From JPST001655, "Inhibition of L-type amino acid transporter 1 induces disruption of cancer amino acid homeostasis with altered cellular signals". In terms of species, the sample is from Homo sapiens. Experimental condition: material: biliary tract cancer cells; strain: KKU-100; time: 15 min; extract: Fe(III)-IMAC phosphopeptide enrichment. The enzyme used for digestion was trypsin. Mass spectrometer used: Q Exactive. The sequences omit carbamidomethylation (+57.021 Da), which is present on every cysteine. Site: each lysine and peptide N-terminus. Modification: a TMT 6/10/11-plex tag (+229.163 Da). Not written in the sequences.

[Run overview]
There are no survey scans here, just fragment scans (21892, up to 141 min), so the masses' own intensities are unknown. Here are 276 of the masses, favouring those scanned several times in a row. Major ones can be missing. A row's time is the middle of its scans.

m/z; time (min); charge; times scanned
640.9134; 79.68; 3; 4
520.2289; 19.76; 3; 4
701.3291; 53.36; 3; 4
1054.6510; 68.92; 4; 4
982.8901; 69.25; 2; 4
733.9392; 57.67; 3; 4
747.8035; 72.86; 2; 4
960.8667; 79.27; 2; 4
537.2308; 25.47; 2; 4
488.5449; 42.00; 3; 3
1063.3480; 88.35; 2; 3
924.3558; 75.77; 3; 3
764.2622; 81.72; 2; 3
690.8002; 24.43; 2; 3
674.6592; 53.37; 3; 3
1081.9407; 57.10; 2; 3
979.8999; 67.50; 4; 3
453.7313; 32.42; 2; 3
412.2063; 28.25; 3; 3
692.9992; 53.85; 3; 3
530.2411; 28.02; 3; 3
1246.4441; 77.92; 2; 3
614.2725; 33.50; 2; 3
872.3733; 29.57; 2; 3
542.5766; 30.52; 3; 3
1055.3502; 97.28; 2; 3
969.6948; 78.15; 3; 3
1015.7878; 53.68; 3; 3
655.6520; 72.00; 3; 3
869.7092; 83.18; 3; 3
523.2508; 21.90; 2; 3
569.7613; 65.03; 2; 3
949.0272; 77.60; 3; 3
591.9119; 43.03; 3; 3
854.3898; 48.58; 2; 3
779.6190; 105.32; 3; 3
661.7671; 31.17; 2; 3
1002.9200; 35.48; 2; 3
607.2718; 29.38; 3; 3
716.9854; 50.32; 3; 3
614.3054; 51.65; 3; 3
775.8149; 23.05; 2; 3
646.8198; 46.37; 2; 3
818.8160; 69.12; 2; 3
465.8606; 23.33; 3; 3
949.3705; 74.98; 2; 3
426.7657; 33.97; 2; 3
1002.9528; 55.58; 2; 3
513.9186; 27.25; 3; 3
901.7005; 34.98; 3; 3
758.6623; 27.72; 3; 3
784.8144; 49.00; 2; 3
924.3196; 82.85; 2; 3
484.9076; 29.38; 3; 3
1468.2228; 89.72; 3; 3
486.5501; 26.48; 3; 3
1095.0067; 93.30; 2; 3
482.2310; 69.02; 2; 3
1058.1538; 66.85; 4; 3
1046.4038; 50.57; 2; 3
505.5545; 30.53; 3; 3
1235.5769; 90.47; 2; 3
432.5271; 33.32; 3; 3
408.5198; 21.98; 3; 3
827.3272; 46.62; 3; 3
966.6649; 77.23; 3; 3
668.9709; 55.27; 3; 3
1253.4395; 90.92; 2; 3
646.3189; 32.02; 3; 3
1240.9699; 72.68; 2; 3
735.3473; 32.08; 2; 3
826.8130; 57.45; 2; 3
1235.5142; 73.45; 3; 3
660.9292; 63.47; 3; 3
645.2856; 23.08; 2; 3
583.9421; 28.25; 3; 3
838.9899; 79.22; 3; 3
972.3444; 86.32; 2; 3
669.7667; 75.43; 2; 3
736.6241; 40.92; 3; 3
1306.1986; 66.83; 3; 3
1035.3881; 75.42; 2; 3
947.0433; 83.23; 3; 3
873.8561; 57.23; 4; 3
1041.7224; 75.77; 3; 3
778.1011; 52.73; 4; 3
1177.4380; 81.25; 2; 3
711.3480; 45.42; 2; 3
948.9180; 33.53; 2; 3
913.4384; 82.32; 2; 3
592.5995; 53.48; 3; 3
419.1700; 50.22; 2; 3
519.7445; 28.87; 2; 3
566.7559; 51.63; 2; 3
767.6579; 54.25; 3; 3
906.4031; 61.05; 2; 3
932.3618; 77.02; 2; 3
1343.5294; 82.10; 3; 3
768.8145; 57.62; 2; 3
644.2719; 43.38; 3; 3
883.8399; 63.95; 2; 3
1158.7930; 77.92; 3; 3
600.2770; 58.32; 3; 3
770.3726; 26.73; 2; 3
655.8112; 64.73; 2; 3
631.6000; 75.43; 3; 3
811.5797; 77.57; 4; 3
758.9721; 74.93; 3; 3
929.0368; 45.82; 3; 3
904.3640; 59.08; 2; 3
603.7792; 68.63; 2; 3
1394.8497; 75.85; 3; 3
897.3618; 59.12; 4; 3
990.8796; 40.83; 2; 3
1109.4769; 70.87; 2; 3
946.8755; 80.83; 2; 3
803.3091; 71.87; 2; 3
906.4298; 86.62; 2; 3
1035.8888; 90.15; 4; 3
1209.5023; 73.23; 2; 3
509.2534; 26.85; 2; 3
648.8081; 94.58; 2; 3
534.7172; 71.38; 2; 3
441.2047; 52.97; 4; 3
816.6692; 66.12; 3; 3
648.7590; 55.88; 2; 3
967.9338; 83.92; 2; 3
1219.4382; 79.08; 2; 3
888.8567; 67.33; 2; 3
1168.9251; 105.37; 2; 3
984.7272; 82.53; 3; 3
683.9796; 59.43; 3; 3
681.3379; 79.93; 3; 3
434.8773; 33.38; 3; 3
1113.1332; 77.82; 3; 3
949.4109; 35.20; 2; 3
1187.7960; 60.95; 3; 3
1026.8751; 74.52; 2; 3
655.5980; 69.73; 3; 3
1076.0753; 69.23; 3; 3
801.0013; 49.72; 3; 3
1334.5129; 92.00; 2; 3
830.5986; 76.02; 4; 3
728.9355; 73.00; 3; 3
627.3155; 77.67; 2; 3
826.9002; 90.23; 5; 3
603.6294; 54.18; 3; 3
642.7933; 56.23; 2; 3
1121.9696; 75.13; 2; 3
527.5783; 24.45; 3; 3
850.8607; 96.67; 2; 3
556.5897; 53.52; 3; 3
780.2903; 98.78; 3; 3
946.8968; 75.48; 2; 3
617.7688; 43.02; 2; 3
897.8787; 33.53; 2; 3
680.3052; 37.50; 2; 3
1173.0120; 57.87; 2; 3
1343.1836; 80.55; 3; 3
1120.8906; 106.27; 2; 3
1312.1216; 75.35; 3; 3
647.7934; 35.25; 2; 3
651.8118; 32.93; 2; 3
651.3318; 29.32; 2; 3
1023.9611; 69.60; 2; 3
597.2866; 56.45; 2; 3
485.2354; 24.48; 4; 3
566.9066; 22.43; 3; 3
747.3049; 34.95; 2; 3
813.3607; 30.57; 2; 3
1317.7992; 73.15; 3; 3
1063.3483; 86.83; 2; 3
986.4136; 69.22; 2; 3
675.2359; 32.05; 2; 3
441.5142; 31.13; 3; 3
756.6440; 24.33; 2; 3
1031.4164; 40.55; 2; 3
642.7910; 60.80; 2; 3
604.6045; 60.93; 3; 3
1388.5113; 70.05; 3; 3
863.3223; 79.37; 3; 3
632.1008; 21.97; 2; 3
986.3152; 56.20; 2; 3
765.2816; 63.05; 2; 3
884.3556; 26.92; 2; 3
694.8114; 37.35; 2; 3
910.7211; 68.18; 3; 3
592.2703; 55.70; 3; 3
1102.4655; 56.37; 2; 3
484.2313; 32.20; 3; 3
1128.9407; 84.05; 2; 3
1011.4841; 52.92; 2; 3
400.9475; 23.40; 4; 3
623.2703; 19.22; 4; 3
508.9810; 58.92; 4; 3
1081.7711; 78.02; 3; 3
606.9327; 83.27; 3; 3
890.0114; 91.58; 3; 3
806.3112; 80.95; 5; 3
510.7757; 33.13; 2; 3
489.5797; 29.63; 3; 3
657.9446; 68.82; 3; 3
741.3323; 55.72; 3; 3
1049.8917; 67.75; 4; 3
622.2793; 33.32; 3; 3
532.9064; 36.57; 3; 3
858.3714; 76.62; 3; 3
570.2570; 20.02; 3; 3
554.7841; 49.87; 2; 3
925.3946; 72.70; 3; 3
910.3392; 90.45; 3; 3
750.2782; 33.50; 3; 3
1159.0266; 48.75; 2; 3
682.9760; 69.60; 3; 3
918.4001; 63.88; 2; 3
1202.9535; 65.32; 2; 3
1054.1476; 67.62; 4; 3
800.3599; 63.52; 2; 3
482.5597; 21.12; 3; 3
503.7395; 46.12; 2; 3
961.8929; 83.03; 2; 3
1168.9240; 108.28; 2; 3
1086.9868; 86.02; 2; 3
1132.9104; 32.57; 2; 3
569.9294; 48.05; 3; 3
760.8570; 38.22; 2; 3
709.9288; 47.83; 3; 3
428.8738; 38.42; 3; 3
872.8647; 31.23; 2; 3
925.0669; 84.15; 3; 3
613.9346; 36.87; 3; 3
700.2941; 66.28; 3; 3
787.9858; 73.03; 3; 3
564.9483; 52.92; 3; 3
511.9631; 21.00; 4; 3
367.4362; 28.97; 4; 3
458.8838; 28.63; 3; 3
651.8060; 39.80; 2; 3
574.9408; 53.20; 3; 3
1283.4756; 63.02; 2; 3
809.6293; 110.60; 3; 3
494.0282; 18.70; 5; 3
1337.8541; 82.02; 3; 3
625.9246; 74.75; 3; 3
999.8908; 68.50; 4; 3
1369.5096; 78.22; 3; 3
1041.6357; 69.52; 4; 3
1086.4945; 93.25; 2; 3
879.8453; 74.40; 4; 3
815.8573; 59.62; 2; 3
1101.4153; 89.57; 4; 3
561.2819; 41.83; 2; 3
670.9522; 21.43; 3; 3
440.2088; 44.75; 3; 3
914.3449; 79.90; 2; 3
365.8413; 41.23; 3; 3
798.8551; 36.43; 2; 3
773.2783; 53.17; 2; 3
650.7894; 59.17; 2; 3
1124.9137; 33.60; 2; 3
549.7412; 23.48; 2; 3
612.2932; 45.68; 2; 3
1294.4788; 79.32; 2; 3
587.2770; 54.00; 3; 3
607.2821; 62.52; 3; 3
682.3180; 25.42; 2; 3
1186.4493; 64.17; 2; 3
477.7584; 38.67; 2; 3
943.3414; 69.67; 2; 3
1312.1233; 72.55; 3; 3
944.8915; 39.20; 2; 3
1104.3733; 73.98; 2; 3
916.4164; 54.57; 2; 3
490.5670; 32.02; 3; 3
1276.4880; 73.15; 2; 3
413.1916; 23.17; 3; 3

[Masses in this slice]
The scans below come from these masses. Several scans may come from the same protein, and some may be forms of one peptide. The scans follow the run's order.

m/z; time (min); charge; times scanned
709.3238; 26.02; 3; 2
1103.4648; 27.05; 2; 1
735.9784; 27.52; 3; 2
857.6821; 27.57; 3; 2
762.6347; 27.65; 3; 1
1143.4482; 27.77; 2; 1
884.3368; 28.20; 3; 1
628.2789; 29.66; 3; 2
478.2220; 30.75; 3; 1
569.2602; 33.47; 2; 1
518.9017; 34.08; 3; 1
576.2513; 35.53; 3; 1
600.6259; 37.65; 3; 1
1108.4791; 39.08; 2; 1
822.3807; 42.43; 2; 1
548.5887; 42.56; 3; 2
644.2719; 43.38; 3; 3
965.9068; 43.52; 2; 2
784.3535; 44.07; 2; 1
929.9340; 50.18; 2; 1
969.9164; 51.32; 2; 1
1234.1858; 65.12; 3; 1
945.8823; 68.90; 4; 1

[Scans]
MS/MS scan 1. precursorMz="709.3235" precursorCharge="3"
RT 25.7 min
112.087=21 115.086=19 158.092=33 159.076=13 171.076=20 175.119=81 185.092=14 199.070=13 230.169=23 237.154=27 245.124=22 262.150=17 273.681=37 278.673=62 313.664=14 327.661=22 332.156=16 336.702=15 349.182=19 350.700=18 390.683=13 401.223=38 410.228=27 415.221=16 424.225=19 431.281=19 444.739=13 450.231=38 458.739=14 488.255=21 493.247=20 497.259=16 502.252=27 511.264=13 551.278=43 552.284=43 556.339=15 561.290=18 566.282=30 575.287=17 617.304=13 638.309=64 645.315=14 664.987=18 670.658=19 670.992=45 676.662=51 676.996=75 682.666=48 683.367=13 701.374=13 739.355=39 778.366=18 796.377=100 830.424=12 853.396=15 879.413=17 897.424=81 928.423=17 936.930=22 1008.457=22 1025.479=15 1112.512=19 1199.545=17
Fragment ions: 175.119 y1 +R, 262.150 y2 +S, 349.182 y3 +S, 450.231 y4 +T, 551.278 y5 +T, 638.309 y6 +S, 739.355 y7 +T, 796.377 y8 +G, 897.424 y9 +T, 1025.479 y10 +Q, 1112.512 y11 +S, 1199.545 y12 +S, 237.154 b2++ +SR, 327.661 b3++ +T[+79.9663], 158.092 y1-NH3, 245.124 y2-NH3, 332.156 y3-NH3, 778.366 y8-H2O, 879.413 y9-H2O, 1008.457 y10-NH3, 556.339 b3-H3PO4, 278.673 b3-H3PO4++, 350.700 b5-H3PO4++, 390.683 b5-H2O++, 415.221 b6-H3PO4++, 458.739 b7-H3PO4++, 502.252 b8-H3PO4++, 566.282 b9-H3PO4++, 645.315 b11-H3PO4++, 676.662 parent-H3PO4+++, 159.076 int(TG), 112.087 imm. R-NH3, 230.169 intact tag, 676.996 parent-H3PO4+++ isotope
Possible identities:
* SRT[+79.9663]GSESSQTGTSTTSSR (confidence 85%)
* S[+79.9663]RTGSESSQTGTSTTSSR (confidence 10%)
The doubt is over which residue is modified.
Protein: Eukaryotic translation initiation factor 4B (EIF4B, P23588)

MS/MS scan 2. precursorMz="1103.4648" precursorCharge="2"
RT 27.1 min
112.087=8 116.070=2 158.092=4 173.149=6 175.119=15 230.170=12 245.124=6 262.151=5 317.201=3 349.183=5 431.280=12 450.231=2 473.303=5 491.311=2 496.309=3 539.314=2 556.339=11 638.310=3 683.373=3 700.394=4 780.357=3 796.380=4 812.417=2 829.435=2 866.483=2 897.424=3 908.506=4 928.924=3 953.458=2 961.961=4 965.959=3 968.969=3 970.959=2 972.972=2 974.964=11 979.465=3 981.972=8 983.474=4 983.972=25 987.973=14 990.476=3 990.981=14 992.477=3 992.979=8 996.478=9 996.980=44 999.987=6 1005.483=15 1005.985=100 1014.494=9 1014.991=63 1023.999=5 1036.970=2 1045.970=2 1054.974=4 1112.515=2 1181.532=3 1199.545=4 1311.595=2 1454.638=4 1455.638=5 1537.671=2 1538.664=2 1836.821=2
Relative to scan 1, the neutral mass is about 79.97 Da heavier. Recurring here: that scan's y1, y2, y3, y4, y6, y8, y9 and y11.
Fragment ions: 175.119 y1 +R, 262.151 y2 +S, 349.183 y3 +S, 450.231 y4 +T, 638.310 y6 +ST, 796.380 y8 +GT, 897.424 y9 +T, 1112.515 y11 +SQ, 317.201 b1 +S, 473.303 b2 +R, 158.092 y1-NH3, 245.124 y2-NH3, 1181.532 y12-H3PO4, 1454.638 y15-H3PO4, 556.339 b3-H3PO4, 700.394 b5-H3PO4, 780.357 b5-H2O, 829.435 b6-H3PO4, 112.087 imm. R-NH3, 230.170 intact tag, 1455.638 y15-H3PO4 isotope
Possible identities:
* SRT[+79.9663]GSES[+79.9663]SQTGTSTTSSR (confidence 85%)
* SRT[+79.9663]GS[+79.9663]ESSQTGTSTTSSR (confidence 5%)
The doubt is over which residue is modified.
Protein: Eukaryotic translation initiation factor 4B (EIF4B, P23588)

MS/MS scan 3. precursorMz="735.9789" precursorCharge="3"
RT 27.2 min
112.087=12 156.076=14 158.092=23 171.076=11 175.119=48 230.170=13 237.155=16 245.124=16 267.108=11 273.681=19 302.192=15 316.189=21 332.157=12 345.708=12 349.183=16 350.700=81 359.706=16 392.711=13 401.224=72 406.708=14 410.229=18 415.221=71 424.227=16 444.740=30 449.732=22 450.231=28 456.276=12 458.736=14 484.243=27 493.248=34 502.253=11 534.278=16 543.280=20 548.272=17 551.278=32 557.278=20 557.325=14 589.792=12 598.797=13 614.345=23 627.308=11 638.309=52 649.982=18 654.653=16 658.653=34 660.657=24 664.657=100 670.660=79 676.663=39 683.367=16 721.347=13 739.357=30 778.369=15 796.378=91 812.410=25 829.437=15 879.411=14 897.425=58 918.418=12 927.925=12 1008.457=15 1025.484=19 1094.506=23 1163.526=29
The same neutral mass as scan 2, at another charge and at about the same time. A modification may sit on another residue here, which would move the fragments between the two sites. The peaks in common include that scan's y1, y3, y4, y6, y8 and y9.
Fragment ions: 175.119 y1 +R, 349.183 y3 +SS, 450.231 y4 +T, 551.278 y5 +T, 638.309 y6 +S, 739.357 y7 +T, 796.378 y8 +G, 897.425 y9 +T, 1025.484 y10 +Q, 237.155 b2++ +SR, 316.189 b4++ +TG, 158.092 y1-NH3, 245.124 y2-NH3, 332.157 y3-NH3, 721.347 y7-H2O, 778.369 y8-H2O, 879.411 y9-H2O, 1008.457 y10-NH3, 1094.506 y11-H3PO4, 456.276 b2-NH3, 557.325 b3-NH3, 614.345 b4-NH3, 350.700 b5-H3PO4++, 829.437 b6-H3PO4, 415.221 b6-H3PO4++, 458.736 b7-H3PO4++, 112.087 imm. R-NH3, 230.170 intact tag
Possible identities:
* SRTGS[+79.9663]ESS[+79.9663]QTGTSTTSSR (confidence 85%)
* SRTGSES[+79.9663]S[+79.9663]QTGTSTTSSR (confidence 10%)
The doubt is over which residue is modified.
Protein: Eukaryotic translation initiation factor 4B (EIF4B, P23588)

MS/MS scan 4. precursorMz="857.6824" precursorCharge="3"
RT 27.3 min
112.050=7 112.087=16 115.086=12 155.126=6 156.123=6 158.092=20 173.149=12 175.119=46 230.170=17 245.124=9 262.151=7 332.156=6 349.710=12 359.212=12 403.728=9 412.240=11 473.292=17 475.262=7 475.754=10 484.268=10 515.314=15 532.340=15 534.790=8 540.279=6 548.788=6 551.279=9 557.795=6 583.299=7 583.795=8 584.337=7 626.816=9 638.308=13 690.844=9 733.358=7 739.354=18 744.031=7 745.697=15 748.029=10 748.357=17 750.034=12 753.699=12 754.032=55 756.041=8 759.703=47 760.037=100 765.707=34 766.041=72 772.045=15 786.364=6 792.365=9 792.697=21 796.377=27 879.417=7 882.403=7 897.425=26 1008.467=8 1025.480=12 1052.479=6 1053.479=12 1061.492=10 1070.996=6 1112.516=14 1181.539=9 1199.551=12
Fragment ions: 175.119 y1 +R, 262.151 y2 +S, 551.279 y5 +TTS, 638.308 y6 +S, 739.354 y7 +T, 796.377 y8 +G, 897.425 y9 +T, 1025.480 y10 +Q, 1112.516 y11 +S, 1199.551 y12 +S, 359.212 b1 +E, 515.314 b2 +R, 158.092 y1-NH3, 245.124 y2-NH3, 332.156 y3-NH3, 879.417 y9-H2O, 1008.467 y10-NH3, 1181.539 y12-H2O, 584.337 b3-H3PO4, 112.087 imm. R-NH3, 230.170 intact tag
Possible identities:
* ERS[+79.9663]RT[+79.9663]GS[+79.9663]ESSQTGTSTTSSR (confidence 15%)
* ERS[+79.9663]RTGS[+79.9663]ES[+79.9663]SQTGTSTTSSR (confidence 10%)
* ERS[+79.9663]RT[+79.9663]GSES[+79.9663]SQTGTSTTSSR (confidence 5%)
* another sequence or form (confidence 70%)
The doubt is over which residue is modified.
Protein: Eukaryotic translation initiation factor 4B (EIF4B, P23588), if the peptide is right

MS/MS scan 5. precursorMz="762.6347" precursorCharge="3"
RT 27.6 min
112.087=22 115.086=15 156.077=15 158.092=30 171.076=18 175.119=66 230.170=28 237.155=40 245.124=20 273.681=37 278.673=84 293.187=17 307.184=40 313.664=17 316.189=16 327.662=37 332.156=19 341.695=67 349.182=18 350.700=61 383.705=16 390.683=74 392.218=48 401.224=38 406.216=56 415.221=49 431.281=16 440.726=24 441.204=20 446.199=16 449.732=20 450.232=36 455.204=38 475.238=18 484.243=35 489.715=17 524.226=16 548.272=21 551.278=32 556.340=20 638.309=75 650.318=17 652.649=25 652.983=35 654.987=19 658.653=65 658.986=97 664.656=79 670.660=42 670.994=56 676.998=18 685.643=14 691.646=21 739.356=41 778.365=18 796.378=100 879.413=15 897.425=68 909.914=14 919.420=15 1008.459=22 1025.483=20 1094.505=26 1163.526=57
Compared with scan 2, this peptide measures about 79.97 Da heavier. The peaks in common include that scan's y1, y3, y4, y6, y8 and y9.
Fragment ions: 175.119 y1 +R, 349.182 y3 +SS, 450.232 y4 +T, 551.278 y5 +T, 638.309 y6 +S, 739.356 y7 +T, 796.378 y8 +G, 897.425 y9 +T, 1025.483 y10 +Q, 237.155 b2++ +SR, 327.662 b3++ +T[+79.9663], 158.092 y1-NH3, 245.124 y2-NH3, 332.156 y3-NH3, 778.365 y8-H2O, 879.413 y9-H2O, 1008.459 y10-NH3, 1094.505 y11-H3PO4, 556.340 b3-H3PO4, 278.673 b3-H3PO4++, 307.184 b4-H3PO4++, 390.683 b5-H3PO4++, 455.204 b6-H3PO4++, 112.087 imm. R-NH3, 230.170 intact tag
Possible identities:
* SRT[+79.9663]GS[+79.9663]ESS[+79.9663]QTGTSTTSSR (confidence 75%)
* SRT[+79.9663]GSES[+79.9663]S[+79.9663]QTGTSTTSSR (confidence 15%)
* SRT[+79.9663]GS[+79.9663]ES[+79.9663]SQTGTSTTSSR (confidence 5%)
The doubt is over which residue is modified.
Protein: Eukaryotic translation initiation factor 4B (EIF4B, P23588)

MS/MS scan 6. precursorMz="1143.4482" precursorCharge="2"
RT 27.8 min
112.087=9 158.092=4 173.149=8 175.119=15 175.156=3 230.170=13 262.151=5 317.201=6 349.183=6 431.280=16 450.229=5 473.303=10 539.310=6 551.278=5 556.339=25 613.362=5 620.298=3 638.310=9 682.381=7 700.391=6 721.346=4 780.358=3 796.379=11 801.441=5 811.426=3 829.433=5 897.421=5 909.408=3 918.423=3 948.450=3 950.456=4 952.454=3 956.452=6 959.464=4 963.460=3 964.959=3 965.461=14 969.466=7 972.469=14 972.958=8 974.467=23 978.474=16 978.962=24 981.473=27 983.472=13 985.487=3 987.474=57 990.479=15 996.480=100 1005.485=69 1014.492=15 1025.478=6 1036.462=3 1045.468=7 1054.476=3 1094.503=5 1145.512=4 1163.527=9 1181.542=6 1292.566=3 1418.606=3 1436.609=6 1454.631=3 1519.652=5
Fragment ions: 175.119 y1 +R, 262.151 y2 +S, 349.183 y3 +S, 450.229 y4 +T, 551.278 y5 +T, 638.310 y6 +S, 796.379 y8 +GT, 897.421 y9 +T, 1025.478 y10 +Q, 317.201 b1 +S, 473.303 b2 +R, 158.092 y1-NH3, 620.298 y6-H2O, 721.346 y7-H2O, 1094.503 y11-H3PO4, 556.339 b3-H3PO4, 613.362 b4-H3PO4, 700.391 b5-H3PO4, 780.358 b5-H2O, 829.433 b6-H3PO4, 909.408 b6-H2O, 112.087 imm. R-NH3, 230.170 intact tag
Possible identities:
* SRT[+79.9663]GSES[+79.9663]S[+79.9663]QTGTSTTSSR (confidence 45%)
* SRT[+79.9663]GS[+79.9663]ESS[+79.9663]QTGTSTTSSR (confidence 30%)
* another sequence or form (confidence 25%)
The doubt is over which residue is modified.
Protein: Eukaryotic translation initiation factor 4B (EIF4B, P23588), if the peptide is right

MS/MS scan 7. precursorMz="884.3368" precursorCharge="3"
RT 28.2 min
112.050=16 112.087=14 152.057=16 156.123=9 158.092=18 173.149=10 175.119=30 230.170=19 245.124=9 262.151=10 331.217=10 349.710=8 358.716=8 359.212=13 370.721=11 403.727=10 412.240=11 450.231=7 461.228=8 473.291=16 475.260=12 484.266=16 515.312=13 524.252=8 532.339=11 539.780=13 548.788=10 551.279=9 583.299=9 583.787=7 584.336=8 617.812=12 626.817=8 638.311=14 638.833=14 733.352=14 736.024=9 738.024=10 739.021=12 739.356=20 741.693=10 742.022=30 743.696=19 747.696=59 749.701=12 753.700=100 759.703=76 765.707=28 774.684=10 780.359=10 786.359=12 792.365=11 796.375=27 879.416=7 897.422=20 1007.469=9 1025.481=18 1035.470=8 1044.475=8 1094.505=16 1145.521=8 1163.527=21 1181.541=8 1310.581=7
Against scan 2, this peptide measures about 445.07 Da heavier. The peaks in common include scan 2's y1, y2, y4, y6, y8 and y9.
Fragment ions: 175.119 y1 +R, 262.151 y2 +S, 450.231 y4 +TS, 551.279 y5 +T, 638.311 y6 +S, 739.356 y7 +T, 796.375 y8 +G, 897.422 y9 +T, 1025.481 y10 +Q, 359.212 b1 +E, 515.312 b2 +R, 158.092 y1-NH3, 245.124 y2-NH3, 879.416 y9-H2O, 1007.469 y10-H2O, 1094.505 y11-H3PO4, 1181.541 y12-H3PO4, 1310.581 y13-H3PO4, 584.336 b3-H3PO4, 370.721 b4-H3PO4++, 461.228 b5-H3PO4++, 331.217 a1, 112.087 imm. R-NH3, 230.170 intact tag
Possible identities:
* ERS[+79.9663]RT[+79.9663]GS[+79.9663]ESS[+79.9663]QTGTSTTSSR (confidence 90%)
Protein: Eukaryotic translation initiation factor 4B (EIF4B, P23588)

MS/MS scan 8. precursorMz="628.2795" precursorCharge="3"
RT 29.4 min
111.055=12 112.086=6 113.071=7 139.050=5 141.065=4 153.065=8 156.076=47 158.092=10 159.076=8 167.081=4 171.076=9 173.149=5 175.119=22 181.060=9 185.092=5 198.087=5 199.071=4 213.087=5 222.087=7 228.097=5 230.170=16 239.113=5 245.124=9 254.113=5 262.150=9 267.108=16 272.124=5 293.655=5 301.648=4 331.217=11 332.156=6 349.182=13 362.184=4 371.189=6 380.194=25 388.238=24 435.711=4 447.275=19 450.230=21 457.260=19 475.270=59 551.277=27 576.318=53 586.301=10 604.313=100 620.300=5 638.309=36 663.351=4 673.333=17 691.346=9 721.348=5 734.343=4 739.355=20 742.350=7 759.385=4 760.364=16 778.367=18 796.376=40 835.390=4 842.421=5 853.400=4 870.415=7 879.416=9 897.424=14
Compared with scan 1, this peptide measures about 243.13 Da lighter. Recurring here: that scan's y2, y3, y4, y5, y6, y7, y8 and y9.
Fragment ions: 175.119 y1 +R, 262.150 y2 +S, 349.182 y3 +S, 450.230 y4 +T, 551.277 y5 +T, 638.309 y6 +S, 739.355 y7 +T, 796.376 y8 +G, 897.424 y9 +T, 331.217 b1 +T, 388.238 b2 +G, 475.270 b3 +S, 604.313 b4 +E, 691.346 b5 +S, 158.092 y1-NH3, 245.124 y2-NH3, 332.156 y3-NH3, 620.300 y6-H2O, 721.348 y7-H2O, 778.367 y8-H2O, 879.416 y9-H2O, 457.260 b3-H2O, 586.301 b4-H2O, 673.333 b5-H2O, 760.364 b6-H3PO4, 447.275 a3, 576.318 a4, 663.351 a5, 141.065 int(TG-H2O), 159.076 int(TG), 112.086 imm. R-NH3, 230.170 intact tag
Possible identities:
* TGSESS[+79.9663]QTGTSTTSSR (confidence 90%)
* TGSES[+79.9663]SQTGTSTTSSR (confidence 5%)
The doubt is over which residue is modified.
Protein: Eukaryotic translation initiation factor 4B (EIF4B, P23588)

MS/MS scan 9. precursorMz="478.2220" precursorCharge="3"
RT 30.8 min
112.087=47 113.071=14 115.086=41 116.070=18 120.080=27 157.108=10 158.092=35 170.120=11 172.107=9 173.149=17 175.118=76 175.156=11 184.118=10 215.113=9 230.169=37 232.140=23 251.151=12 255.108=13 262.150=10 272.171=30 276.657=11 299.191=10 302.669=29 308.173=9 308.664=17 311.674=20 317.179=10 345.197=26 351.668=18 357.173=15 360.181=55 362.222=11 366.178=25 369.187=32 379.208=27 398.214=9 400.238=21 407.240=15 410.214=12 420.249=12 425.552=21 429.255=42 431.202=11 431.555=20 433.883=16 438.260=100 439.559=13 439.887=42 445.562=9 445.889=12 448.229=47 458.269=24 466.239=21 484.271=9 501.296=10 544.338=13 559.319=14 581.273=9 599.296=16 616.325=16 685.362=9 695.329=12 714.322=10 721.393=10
Fragment ions: 175.118 y1 +R, 232.140 y2 +G, 379.208 y3 +F, 345.197 b1 +D, 501.296 b2 +R, 251.151 b2++, 616.325 b3 +D, 308.664 b3++, 366.178 b4++ +D, 157.108 y1-H2O, 158.092 y1-NH3, 215.113 y2-NH3, 448.229 y4-H3PO4, 302.669 y5-H3PO4++, 360.181 y6-H3PO4++, 484.271 b2-NH3, 599.296 b3-NH3, 714.322 b4-NH3, 357.173 b4-H2O++, 445.562 parent-H3PO4+++, 112.087 imm. R-NH3, 120.080 imm. F, 230.169 intact tag
Possible identities:
* DRDDRS[+79.9663]FGR (confidence 99%)
Protein: Eukaryotic translation initiation factor 4B (EIF4B, P23588)

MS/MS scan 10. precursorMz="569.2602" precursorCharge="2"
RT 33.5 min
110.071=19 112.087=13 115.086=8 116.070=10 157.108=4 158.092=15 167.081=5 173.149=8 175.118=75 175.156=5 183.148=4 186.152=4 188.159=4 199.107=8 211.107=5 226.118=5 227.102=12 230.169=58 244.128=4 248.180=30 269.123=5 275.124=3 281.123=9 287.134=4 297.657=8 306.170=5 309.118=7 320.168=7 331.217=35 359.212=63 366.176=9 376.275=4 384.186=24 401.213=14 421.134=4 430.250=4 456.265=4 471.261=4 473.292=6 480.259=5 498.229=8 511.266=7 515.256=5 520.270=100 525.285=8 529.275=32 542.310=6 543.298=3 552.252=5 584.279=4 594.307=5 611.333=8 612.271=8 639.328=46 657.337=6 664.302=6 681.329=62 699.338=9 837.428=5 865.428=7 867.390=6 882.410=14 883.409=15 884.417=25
Fragment ions: 175.118 y1 +R, 401.213 y3 +PE, 515.256 y4 +N, 359.212 b1 +E, 456.265 b2 +P, 157.108 y1-H2O, 158.092 y1-NH3, 287.134 y2-NH3, 384.186 y3-NH3, 498.229 y4-NH3, 584.279 y5-H3PO4, 681.329 y6-H3PO4, 525.285 b3-H3PO4, 639.328 b4-H3PO4, 865.428 b6-H3PO4, 331.217 a1, 520.270 parent-H3PO4++, 199.107 int(PE-CO), 227.102 int(PE), 112.087 imm. R-NH3, 230.169 intact tag
Possible identities:
* EPS[+79.9663]NPER (confidence 90%)
Protein: Eukaryotic translation initiation factor 4B (EIF4B, P23588)

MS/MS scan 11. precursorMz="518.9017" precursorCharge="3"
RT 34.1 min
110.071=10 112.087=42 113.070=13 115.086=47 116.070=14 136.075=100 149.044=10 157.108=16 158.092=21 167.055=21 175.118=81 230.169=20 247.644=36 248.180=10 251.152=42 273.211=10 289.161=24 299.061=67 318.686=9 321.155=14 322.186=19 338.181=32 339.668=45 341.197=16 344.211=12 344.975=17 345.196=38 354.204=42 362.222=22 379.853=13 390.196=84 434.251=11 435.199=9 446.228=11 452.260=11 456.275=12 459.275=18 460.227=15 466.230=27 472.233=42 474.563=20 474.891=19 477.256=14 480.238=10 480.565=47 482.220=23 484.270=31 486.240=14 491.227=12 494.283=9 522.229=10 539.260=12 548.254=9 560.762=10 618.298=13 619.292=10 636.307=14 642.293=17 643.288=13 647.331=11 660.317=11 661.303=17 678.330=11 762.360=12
Fragment ions: 175.118 y1 +R, 338.181 y2 +Y, 494.283 y3 +R, 247.644 y3++, 345.196 b1 +D, 251.152 b2++ +R, 390.196 b4++ +YD, 157.108 y1-H2O, 158.092 y1-NH3, 321.155 y2-NH3, 477.256 y3-NH3, 678.330 y5-H3PO4, 339.668 y5-H3PO4++, 484.270 b2-NH3, 647.331 b3-NH3, 762.360 b4-NH3, 482.220 b6-H3PO4++, 486.240 parent-H3PO4+++, 435.199 int(RYD), 112.087 imm. R-NH3, 136.075 imm. Y, 230.169 intact tag
Possible identities:
* DRYDS[+79.9663]DRYR (confidence 99%)
Protein: Eukaryotic translation initiation factor 4B (EIF4B, P23588)

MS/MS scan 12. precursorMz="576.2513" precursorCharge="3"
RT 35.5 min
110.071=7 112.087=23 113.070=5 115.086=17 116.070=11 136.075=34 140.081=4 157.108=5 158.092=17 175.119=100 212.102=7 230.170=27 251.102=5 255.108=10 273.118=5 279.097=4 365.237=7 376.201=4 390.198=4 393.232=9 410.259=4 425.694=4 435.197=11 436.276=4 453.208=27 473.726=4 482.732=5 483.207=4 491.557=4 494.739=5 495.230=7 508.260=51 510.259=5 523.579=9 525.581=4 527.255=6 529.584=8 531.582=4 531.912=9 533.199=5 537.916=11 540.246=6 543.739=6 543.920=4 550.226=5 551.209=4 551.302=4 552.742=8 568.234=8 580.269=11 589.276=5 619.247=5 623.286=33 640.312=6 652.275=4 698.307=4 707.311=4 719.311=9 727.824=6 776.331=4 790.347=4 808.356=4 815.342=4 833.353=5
Fragment ions: 175.119 y1 +R, 453.208 y3 +YD, 568.234 y4 +D, 393.232 b1 +Y, 508.260 b2 +D, 623.286 b3 +D, 390.198 b4++ +R, 157.108 y1-H2O, 158.092 y1-NH3, 273.118 y2-NH3, 435.197 y3-H2O, 550.226 y4-H2O, 551.209 y4-NH3, 707.311 y5-NH3, 425.694 y7-H3PO4++, 727.824 b10-H3PO4++, 365.237 a1, 251.102 int(DY-CO), 279.097 int(DY), 112.087 imm. R-NH3, 136.075 imm. Y, 230.170 intact tag
Possible identities:
* YDDRGS[+79.9663]RDYDR (confidence 99%)
Protein: Eukaryotic translation initiation factor 4B (EIF4B, P23588)

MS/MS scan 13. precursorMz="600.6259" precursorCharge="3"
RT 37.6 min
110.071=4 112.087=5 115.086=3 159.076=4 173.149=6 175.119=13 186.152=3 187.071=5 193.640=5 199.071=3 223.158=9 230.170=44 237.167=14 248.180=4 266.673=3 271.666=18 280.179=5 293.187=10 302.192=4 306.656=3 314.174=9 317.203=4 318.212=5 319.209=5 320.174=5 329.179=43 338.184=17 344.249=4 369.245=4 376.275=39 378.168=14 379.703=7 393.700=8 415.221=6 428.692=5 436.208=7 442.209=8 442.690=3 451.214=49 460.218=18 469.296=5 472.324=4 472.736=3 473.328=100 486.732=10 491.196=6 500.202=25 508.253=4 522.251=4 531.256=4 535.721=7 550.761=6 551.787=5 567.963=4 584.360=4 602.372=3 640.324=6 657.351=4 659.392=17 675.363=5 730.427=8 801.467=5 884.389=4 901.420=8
Fragment ions: 376.275 y1 +K, 473.328 y2 +P, 237.167 y2++, 602.372 y3 +E, 659.392 y4 +G, 730.427 y5 +A, 801.467 y6 +A, 193.640 b1++ +R, 378.168 b4++ +SS[+79.9663]D, 442.690 b5++ +E, 500.202 b6++ +D, 535.721 b7++ +A, 584.360 y3-H2O, 271.666 b3-H3PO4++, 657.351 b4-H3PO4, 329.179 b4-H3PO4++, 393.700 b5-H3PO4++, 901.420 b6-H3PO4, 451.214 b6-H3PO4++, 491.196 b6-H2O++, 486.732 b7-H3PO4++, 522.251 b8-H3PO4++, 550.761 b9-H3PO4++, 567.963 parent-H3PO4+++, 159.076 int(DA-CO), 187.071 int(DA), 112.087 imm. R-NH3, 230.170 intact tag
Possible identities:
* RSS[+79.9663]DEDAAGEPK (confidence 70%)
* RS[+79.9663]SDEDAAGEPK (confidence 25%)
The doubt is over which residue is modified.
Protein: DNA-directed RNA polymerase III subunit RPC3 (POLR3C, Q9BUI4)

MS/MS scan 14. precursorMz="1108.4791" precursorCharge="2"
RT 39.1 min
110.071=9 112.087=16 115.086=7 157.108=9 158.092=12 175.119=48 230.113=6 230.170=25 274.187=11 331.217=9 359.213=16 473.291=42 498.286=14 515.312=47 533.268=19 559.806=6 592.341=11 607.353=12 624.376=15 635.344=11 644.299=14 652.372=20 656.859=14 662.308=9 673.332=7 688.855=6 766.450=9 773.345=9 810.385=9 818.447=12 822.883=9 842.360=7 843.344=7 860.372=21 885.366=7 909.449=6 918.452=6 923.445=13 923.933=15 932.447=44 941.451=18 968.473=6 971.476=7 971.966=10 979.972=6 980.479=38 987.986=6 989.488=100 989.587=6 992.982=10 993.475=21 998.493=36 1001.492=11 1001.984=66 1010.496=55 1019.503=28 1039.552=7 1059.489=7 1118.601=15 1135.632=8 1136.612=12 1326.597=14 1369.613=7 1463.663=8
Fragment ions: 175.119 y1 +R, 533.268 y4 +TQE, 662.308 y5 +E, 359.213 b1 +E, 515.312 b2 +R, 652.372 b3 +H, 157.108 y1-H2O, 158.092 y1-NH3, 644.299 y5-H2O, 773.345 y6-H2O, 860.372 y7-H3PO4, 498.286 b2-NH3, 635.344 b3-NH3, 818.447 b5-H3PO4, 331.217 a1, 624.376 a3, 1059.489 parent-H3PO4++, 110.071 imm. H, 112.087 imm. R-NH3, 230.170 intact tag
Possible identities:
* ERHPS[+79.9663]WRS[+79.9663]EETQER (confidence 90%)
Protein: Eukaryotic translation initiation factor 4B (EIF4B, P23588)

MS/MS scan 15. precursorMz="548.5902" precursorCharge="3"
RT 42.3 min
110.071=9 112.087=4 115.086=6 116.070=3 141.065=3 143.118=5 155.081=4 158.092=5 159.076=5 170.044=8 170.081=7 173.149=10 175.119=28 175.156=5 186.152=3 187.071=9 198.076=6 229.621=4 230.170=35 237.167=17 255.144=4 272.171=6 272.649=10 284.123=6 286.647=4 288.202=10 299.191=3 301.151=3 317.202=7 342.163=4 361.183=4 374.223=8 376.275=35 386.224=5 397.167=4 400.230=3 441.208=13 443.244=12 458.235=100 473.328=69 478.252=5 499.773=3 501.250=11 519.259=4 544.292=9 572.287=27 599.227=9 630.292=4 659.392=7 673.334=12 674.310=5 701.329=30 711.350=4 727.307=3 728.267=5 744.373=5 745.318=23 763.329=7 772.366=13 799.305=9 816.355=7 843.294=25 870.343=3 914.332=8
Fragment ions: 376.275 y1 +K, 473.328 y2 +P, 237.167 y2++, 659.392 y4 +GE, 317.202 b1 +S, 599.227 b3 +S[+79.9663]D, 728.267 b4 +E, 843.294 b5 +D, 914.332 b6 +A, 386.224 b2-H3PO4, 501.250 b3-H3PO4, 630.292 b4-H3PO4, 745.318 b5-H3PO4, 816.355 b6-H3PO4, 284.123 int(GEP), 230.170 intact tag
Possible identities:
* SS[+79.9663]DEDAAGEPK (confidence 80%)
* S[+79.9663]SDEDAAGEPK (confidence 20%)
The doubt is over which residue is modified.
Protein: DNA-directed RNA polymerase III subunit RPC3 (POLR3C, Q9BUI4)

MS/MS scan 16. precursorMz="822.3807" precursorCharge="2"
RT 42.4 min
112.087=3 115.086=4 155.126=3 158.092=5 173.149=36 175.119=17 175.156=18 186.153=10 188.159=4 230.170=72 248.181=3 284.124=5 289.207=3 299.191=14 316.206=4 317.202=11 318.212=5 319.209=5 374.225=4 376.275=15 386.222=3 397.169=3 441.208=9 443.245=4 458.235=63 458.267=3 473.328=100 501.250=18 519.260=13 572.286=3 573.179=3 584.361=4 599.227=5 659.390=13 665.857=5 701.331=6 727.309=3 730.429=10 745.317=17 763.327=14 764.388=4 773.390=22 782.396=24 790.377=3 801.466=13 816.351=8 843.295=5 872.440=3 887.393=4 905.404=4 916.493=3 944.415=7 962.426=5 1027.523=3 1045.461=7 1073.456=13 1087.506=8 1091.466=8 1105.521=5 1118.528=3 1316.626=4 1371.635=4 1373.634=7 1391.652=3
Fragment ions: 376.275 y1 +K, 473.328 y2 +P, 659.390 y4 +GE, 730.429 y5 +A, 801.466 y6 +A, 916.493 y7 +D, 397.169 b1 +S[+79.9663], 599.227 b3 +SD, 843.295 b5 +ED, 584.361 y3-H2O, 1027.523 y8-H2O, 386.222 b2-H3PO4, 501.250 b3-H3PO4, 745.317 b5-H3PO4, 816.351 b6-H3PO4, 887.393 b7-H3PO4, 944.415 b8-H3PO4, 1073.456 b9-H3PO4, 773.390 parent-H3PO4++, 284.124 int(GEP), 230.170 intact tag
Possible identities:
* S[+79.9663]SDEDAAGEPK (confidence 75%)
* SS[+79.9663]DEDAAGEPK (confidence 25%)
The doubt is over which residue is modified.
Protein: DNA-directed RNA polymerase III subunit RPC3 (POLR3C, Q9BUI4)

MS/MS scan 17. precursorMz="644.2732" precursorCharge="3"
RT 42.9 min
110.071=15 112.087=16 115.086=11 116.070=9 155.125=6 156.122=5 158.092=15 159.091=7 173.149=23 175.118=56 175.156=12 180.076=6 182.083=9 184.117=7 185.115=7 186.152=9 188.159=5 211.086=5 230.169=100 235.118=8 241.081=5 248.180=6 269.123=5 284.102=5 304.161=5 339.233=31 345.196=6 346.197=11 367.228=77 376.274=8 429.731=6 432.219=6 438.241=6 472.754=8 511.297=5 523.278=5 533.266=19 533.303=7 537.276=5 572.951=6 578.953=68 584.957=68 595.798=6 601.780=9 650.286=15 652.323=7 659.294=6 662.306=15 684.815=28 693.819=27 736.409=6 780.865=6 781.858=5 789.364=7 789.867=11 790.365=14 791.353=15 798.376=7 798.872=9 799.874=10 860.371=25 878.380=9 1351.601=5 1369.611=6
Against scan 14, the neutral mass is about 285.15 Da lighter. Shared peaks include scan 14's y1, y4 and y5. Shifted by that mass: scan 14's b3 to 367.228 (b1 here).
Fragment ions: 175.118 y1 +R, 304.161 y2 +E, 432.219 y3 +Q, 533.266 y4 +T, 662.306 y5 +E, 791.353 y6 +E, 367.228 b1 +H, 184.117 b1++, 158.092 y1-NH3, 860.371 y7-H3PO4, 601.780 y9-H3PO4++, 533.303 b3-H3PO4, 438.241 b5-H3PO4++, 339.233 a1, 110.071 imm. H, 112.087 imm. R-NH3, 159.091 imm. W, 230.169 intact tag
Possible identities:
* HPS[+79.9663]WRS[+79.9663]EETQER (confidence 99%)
Protein: Eukaryotic translation initiation factor 4B (EIF4B, P23588)

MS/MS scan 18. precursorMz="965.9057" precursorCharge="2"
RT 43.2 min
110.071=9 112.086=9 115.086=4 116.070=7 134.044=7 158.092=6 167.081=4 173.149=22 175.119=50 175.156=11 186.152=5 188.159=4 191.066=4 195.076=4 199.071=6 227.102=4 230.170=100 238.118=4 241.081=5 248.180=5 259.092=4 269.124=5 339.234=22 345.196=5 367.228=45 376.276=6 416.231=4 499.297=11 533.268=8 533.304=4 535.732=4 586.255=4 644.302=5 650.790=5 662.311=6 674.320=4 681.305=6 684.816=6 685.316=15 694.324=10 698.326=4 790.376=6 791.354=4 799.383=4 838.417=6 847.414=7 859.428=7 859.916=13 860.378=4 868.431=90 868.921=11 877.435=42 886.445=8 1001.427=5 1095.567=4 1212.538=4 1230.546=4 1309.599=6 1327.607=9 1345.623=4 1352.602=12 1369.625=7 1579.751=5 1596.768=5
Same neutral mass as scan 17, at another charge and at about the same time. Recurring here: that scan's b1, y1, y4, y5 and y6.
Fragment ions: 175.119 y1 +R, 533.268 y4 +TQE, 662.311 y5 +E, 791.354 y6 +E, 367.228 b1 +H, 158.092 y1-NH3, 644.302 y5-H2O, 860.378 y7-H3PO4, 533.304 b3-H3PO4, 650.790 b8-H3PO4++, 339.234 a1, 110.071 imm. H, 112.086 imm. R-NH3, 230.170 intact tag
Possible identities:
* HPS[+79.9663]WRS[+79.9663]EETQER (confidence 99%)
Protein: Eukaryotic translation initiation factor 4B (EIF4B, P23588)

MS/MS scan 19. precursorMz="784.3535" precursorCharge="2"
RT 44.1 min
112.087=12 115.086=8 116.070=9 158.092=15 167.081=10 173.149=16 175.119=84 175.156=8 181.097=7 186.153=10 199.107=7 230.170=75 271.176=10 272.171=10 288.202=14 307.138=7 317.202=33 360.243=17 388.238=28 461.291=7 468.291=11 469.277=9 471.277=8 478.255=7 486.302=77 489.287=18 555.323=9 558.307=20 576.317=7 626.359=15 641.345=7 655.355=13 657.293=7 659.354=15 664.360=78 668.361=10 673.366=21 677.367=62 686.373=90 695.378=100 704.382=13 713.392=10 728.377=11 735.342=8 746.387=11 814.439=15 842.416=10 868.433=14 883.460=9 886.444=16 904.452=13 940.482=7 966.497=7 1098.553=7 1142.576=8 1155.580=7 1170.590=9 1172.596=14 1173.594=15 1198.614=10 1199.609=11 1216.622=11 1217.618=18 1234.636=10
Fragment ions: 175.119 y1 +R, 288.202 y2 +L, 486.302 y4 +PT, 317.202 b1 +S, 388.238 b2 +A, 489.287 b3 +T, 158.092 y1-NH3, 271.176 y2-NH3, 468.291 y4-H2O, 469.277 y4-NH3, 555.323 y5-H3PO4, 626.359 y6-H3PO4, 713.392 y7-H3PO4, 814.439 y8-H3PO4, 471.277 b3-H2O, 558.307 b4-H3PO4, 659.354 b5-H3PO4, 746.387 b6-H3PO4, 360.243 a2, 461.291 a3, 112.087 imm. R-NH3, 230.170 intact tag
Possible identities:
* SATS[+79.9663]TSAS[+79.9663]PTLR (confidence 80%)
* SATST[+79.9663]SAS[+79.9663]PTLR (confidence 15%)
The doubt is over which residue is modified.
Protein: Auxilin (DNAJC6, O75061)

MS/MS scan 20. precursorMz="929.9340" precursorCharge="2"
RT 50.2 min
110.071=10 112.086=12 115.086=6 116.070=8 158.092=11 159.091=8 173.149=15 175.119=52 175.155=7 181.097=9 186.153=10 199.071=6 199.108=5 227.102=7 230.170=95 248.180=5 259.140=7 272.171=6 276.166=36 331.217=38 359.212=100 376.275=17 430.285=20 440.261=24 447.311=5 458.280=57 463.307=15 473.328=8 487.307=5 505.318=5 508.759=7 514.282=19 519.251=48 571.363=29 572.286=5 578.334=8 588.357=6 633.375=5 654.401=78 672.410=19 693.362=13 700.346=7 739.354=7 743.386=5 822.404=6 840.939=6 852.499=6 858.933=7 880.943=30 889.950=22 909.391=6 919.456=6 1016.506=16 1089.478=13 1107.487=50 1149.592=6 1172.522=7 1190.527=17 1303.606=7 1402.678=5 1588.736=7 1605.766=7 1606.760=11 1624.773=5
Fragment ions: 175.119 y1 +R, 276.166 y2 +T, 519.251 y4 +NE, 909.391 y8, 1107.487 y10 +PT, 359.212 b1 +E, 458.280 b2 +V, 571.363 b3 +L, 158.092 y1-NH3, 259.140 y2-NH3, 1089.478 y10-H2O, 1190.527 y11-H3PO4, 1303.606 y12-H3PO4, 1402.678 y13-H3PO4, 654.401 b4-H3PO4, 852.499 b6-H3PO4, 331.217 a1, 430.285 a2, 880.943 parent-H3PO4++, 181.097 int(PT-H2O), 199.108 int(PT), 112.086 imm. R-NH3, 230.170 intact tag
Possible identities:
* EVLT[+79.9663]PTSTSDNETR (confidence 75%)
* EVLTPT[+79.9663]STSDNETR (confidence 20%)
The doubt is over which residue is modified.
Protein: Ubiquitin carboxyl-terminal hydrolase 34 (USP34, Q70CQ2)

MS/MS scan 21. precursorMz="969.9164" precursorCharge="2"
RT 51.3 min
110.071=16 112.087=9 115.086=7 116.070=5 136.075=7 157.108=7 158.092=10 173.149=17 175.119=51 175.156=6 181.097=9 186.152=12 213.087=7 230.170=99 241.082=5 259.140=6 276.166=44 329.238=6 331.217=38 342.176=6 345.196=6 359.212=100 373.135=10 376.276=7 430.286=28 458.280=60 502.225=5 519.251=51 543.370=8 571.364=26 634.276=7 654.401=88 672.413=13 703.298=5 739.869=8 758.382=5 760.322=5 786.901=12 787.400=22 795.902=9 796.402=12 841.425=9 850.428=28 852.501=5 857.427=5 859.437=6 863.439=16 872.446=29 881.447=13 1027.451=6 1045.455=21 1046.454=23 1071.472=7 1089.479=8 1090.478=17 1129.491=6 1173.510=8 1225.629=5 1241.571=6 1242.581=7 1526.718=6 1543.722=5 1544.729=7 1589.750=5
Fragment ions: 175.119 y1 +R, 276.166 y2 +T, 519.251 y4 +NE, 634.276 y5 +D, 359.212 b1 +E, 458.280 b2 +V, 571.364 b3 +L, 157.108 y1-H2O, 158.092 y1-NH3, 259.140 y2-NH3, 502.225 y4-NH3, 703.298 y6-H3PO4, 1089.479 y10-H3PO4, 654.401 b4-H3PO4, 852.501 b6-H3PO4, 331.217 a1, 430.286 a2, 543.370 a3, 112.087 imm. R-NH3, 230.170 intact tag
Possible identities:
* EVLT[+79.9663]PTSTS[+79.9663]DNETR (confidence 30%)
* EVLTPTST[+79.9663]S[+79.9663]DNETR (confidence 20%)
* EVLTPT[+79.9663]STS[+79.9663]DNETR (confidence 20%)
* EVLTPTS[+79.9663]TS[+79.9663]DNETR (confidence 15%)
* another sequence or form (confidence 15%)
The doubt is over which residue is modified.
Protein: Ubiquitin carboxyl-terminal hydrolase 34 (USP34, Q70CQ2), if the peptide is right

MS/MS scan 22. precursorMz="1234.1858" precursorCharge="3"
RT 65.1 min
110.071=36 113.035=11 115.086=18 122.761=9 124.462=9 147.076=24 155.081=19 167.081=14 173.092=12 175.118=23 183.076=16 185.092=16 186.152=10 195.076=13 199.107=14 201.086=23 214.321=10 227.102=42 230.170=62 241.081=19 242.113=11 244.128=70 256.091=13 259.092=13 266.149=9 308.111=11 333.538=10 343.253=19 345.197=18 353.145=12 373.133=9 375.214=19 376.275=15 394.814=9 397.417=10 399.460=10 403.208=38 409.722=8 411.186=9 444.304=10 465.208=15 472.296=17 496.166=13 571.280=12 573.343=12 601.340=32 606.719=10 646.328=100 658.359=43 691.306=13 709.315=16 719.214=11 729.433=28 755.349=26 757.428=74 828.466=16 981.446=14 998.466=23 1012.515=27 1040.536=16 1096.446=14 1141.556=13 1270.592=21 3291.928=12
Fragment ions: 147.076 y1 +Q, 244.128 y2 +P, 646.328 y6, 1096.446 y10, 343.253 b1 +L, 472.296 b2 +E, 601.340 b3 +E, 658.359 b4 +G, 757.428 b5 +V, 828.466 b6 +A, 227.102 y2-NH3, 998.466 y10-H3PO4, 1012.515 b8-H3PO4, 1141.556 b9-H3PO4, 1270.592 b10-H3PO4, 444.304 a2, 573.343 a3, 729.433 a5, 155.081 int(PG), 167.081 int(PS-H2O), 173.092 int(EA-CO), 183.076 int(EA-H2O), 185.092 int(PS), 201.086 int(EA), 241.081 int(EE-H2O), 242.113 int(PGS), 259.092 int(EE), 266.149 int(PPA), 403.208 int(PPAH), 411.186 int(PSPE), 110.071 imm. H, 230.170 intact tag
Possible identities:
* LEEGVAS[+79.9663]DEEAEEAQPGSGPSPEPEGS[+79.9663]PPAHPQ (confidence 90%)
Protein: Myosin-14 (MYH14, Q7Z406)

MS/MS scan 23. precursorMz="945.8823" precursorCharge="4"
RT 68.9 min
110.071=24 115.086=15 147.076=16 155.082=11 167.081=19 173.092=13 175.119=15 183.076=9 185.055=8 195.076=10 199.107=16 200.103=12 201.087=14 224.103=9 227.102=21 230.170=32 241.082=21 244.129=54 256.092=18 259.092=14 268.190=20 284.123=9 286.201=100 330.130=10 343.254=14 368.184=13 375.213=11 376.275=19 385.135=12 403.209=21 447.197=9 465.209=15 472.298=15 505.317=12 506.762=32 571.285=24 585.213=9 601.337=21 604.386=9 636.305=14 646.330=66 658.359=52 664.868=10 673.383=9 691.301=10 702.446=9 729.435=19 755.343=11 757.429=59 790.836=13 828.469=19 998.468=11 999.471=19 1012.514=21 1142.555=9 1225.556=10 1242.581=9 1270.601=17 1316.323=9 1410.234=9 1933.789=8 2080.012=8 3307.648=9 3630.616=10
Relative to scan 22, this peptide measures about 79.96 Da heavier. The peaks in common include that scan's b2, b3, b4, b5, b6, y1, y2 and y6.
Fragment ions: 147.076 y1 +Q, 244.129 y2 +P, 646.330 y6, 1242.581 y12, 343.254 b1 +L, 472.298 b2 +E, 601.337 b3 +E, 658.359 b4 +G, 757.429 b5 +V, 828.469 b6 +A, 227.102 y2-NH3, 998.468 y10-H2O, 1225.556 y12-NH3, 1012.514 b8-H3PO4, 1270.601 b10-H3PO4, 729.435 a5, 284.123 int(PEG), 330.130 int(EEA), 403.209 int(PPAH), 110.071 imm. H, 230.170 intact tag
Possible identities:
* LEEGVAS[+79.9663]DEEAEEAQPGS[+79.9663]GPS[+79.9663]PEPEGSPPAHPQ (confidence 75%)
* LEEGVAS[+79.9663]DEEAEEAQPGSGPS[+79.9663]PEPEGS[+79.9663]PPAHPQ (confidence 10%)
* another sequence or form (confidence 15%)
The doubt is over which residue is modified.
Protein: Myosin-14 (MYH14, Q7Z406)

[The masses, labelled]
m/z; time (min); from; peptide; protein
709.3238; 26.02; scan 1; SRT[+79.9663]GSESSQTGTSTTSSR (site uncertain); EIF4B
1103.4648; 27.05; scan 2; SRT[+79.9663]GSES[+79.9663]SQTGTSTTSSR (site uncertain); EIF4B
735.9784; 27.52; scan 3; SRTGS[+79.9663]ESS[+79.9663]QTGTSTTSSR (site uncertain); EIF4B
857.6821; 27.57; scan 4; ERS[+79.9663]RT[+79.9663]GS[+79.9663]ESSQTGTSTTSSR (only a guess); EIF4B, if the peptide is right
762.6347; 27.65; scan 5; SRT[+79.9663]GS[+79.9663]ESS[+79.9663]QTGTSTTSSR (site uncertain); EIF4B
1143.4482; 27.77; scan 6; SRT[+79.9663]GSES[+79.9663]S[+79.9663]QTGTSTTSSR (only a guess); EIF4B, if the peptide is right
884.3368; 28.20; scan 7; ERS[+79.9663]RT[+79.9663]GS[+79.9663]ESS[+79.9663]QTGTSTTSSR; EIF4B
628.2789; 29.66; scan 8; TGSESS[+79.9663]QTGTSTTSSR (site uncertain); EIF4B
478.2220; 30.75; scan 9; DRDDRS[+79.9663]FGR; EIF4B
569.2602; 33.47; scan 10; EPS[+79.9663]NPER; EIF4B
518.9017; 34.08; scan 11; DRYDS[+79.9663]DRYR; EIF4B
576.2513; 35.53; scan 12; YDDRGS[+79.9663]RDYDR; EIF4B
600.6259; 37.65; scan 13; RSS[+79.9663]DEDAAGEPK (site uncertain); POLR3C
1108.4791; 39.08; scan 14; ERHPS[+79.9663]WRS[+79.9663]EETQER; EIF4B
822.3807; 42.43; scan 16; S[+79.9663]SDEDAAGEPK (site uncertain); POLR3C
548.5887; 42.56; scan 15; SS[+79.9663]DEDAAGEPK (site uncertain); POLR3C
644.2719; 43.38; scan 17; HPS[+79.9663]WRS[+79.9663]EETQER; EIF4B
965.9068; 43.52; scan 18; HPS[+79.9663]WRS[+79.9663]EETQER; EIF4B
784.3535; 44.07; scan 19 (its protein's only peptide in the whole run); SATS[+79.9663]TSAS[+79.9663]PTLR (site uncertain); DNAJC6 (rests on one peptide)
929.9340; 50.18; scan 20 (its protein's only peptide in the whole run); EVLT[+79.9663]PTSTSDNETR (site uncertain); USP34 (rests on one peptide)
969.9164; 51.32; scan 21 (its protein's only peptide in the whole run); EVLT[+79.9663]PTSTS[+79.9663]DNETR (only a guess); USP34, if the peptide is right (rests on one peptide)
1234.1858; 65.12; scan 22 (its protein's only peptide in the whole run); LEEGVAS[+79.9663]DEEAEEAQPGSGPSPEPEGS[+79.9663]PPAHPQ; MYH14 (rests on one peptide)
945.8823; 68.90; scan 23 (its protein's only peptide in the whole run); LEEGVAS[+79.9663]DEEAEEAQPGS[+79.9663]GPS[+79.9663]PEPEGSPPAHPQ (site uncertain); MYH14 (rests on one peptide)

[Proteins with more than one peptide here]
- Scans 1, 2, 3, 5, 7, 8, 9, 10, 11, 12, 14, 17 and 18: 9 peptides of Eukaryotic translation initiation factor 4B (EIF4B, P23588). These scans cover residues 129-135, 178-186, 226-234, 258-268 and 402-435 of its 611 residues. Scans 4 and 6 may belong here too.
- Scans 13, 15 and 16: 2 peptides of DNA-directed RNA polymerase III subunit RPC3 (POLR3C, Q9BUI4). These scans cover residues 203-214 of its 534 residues.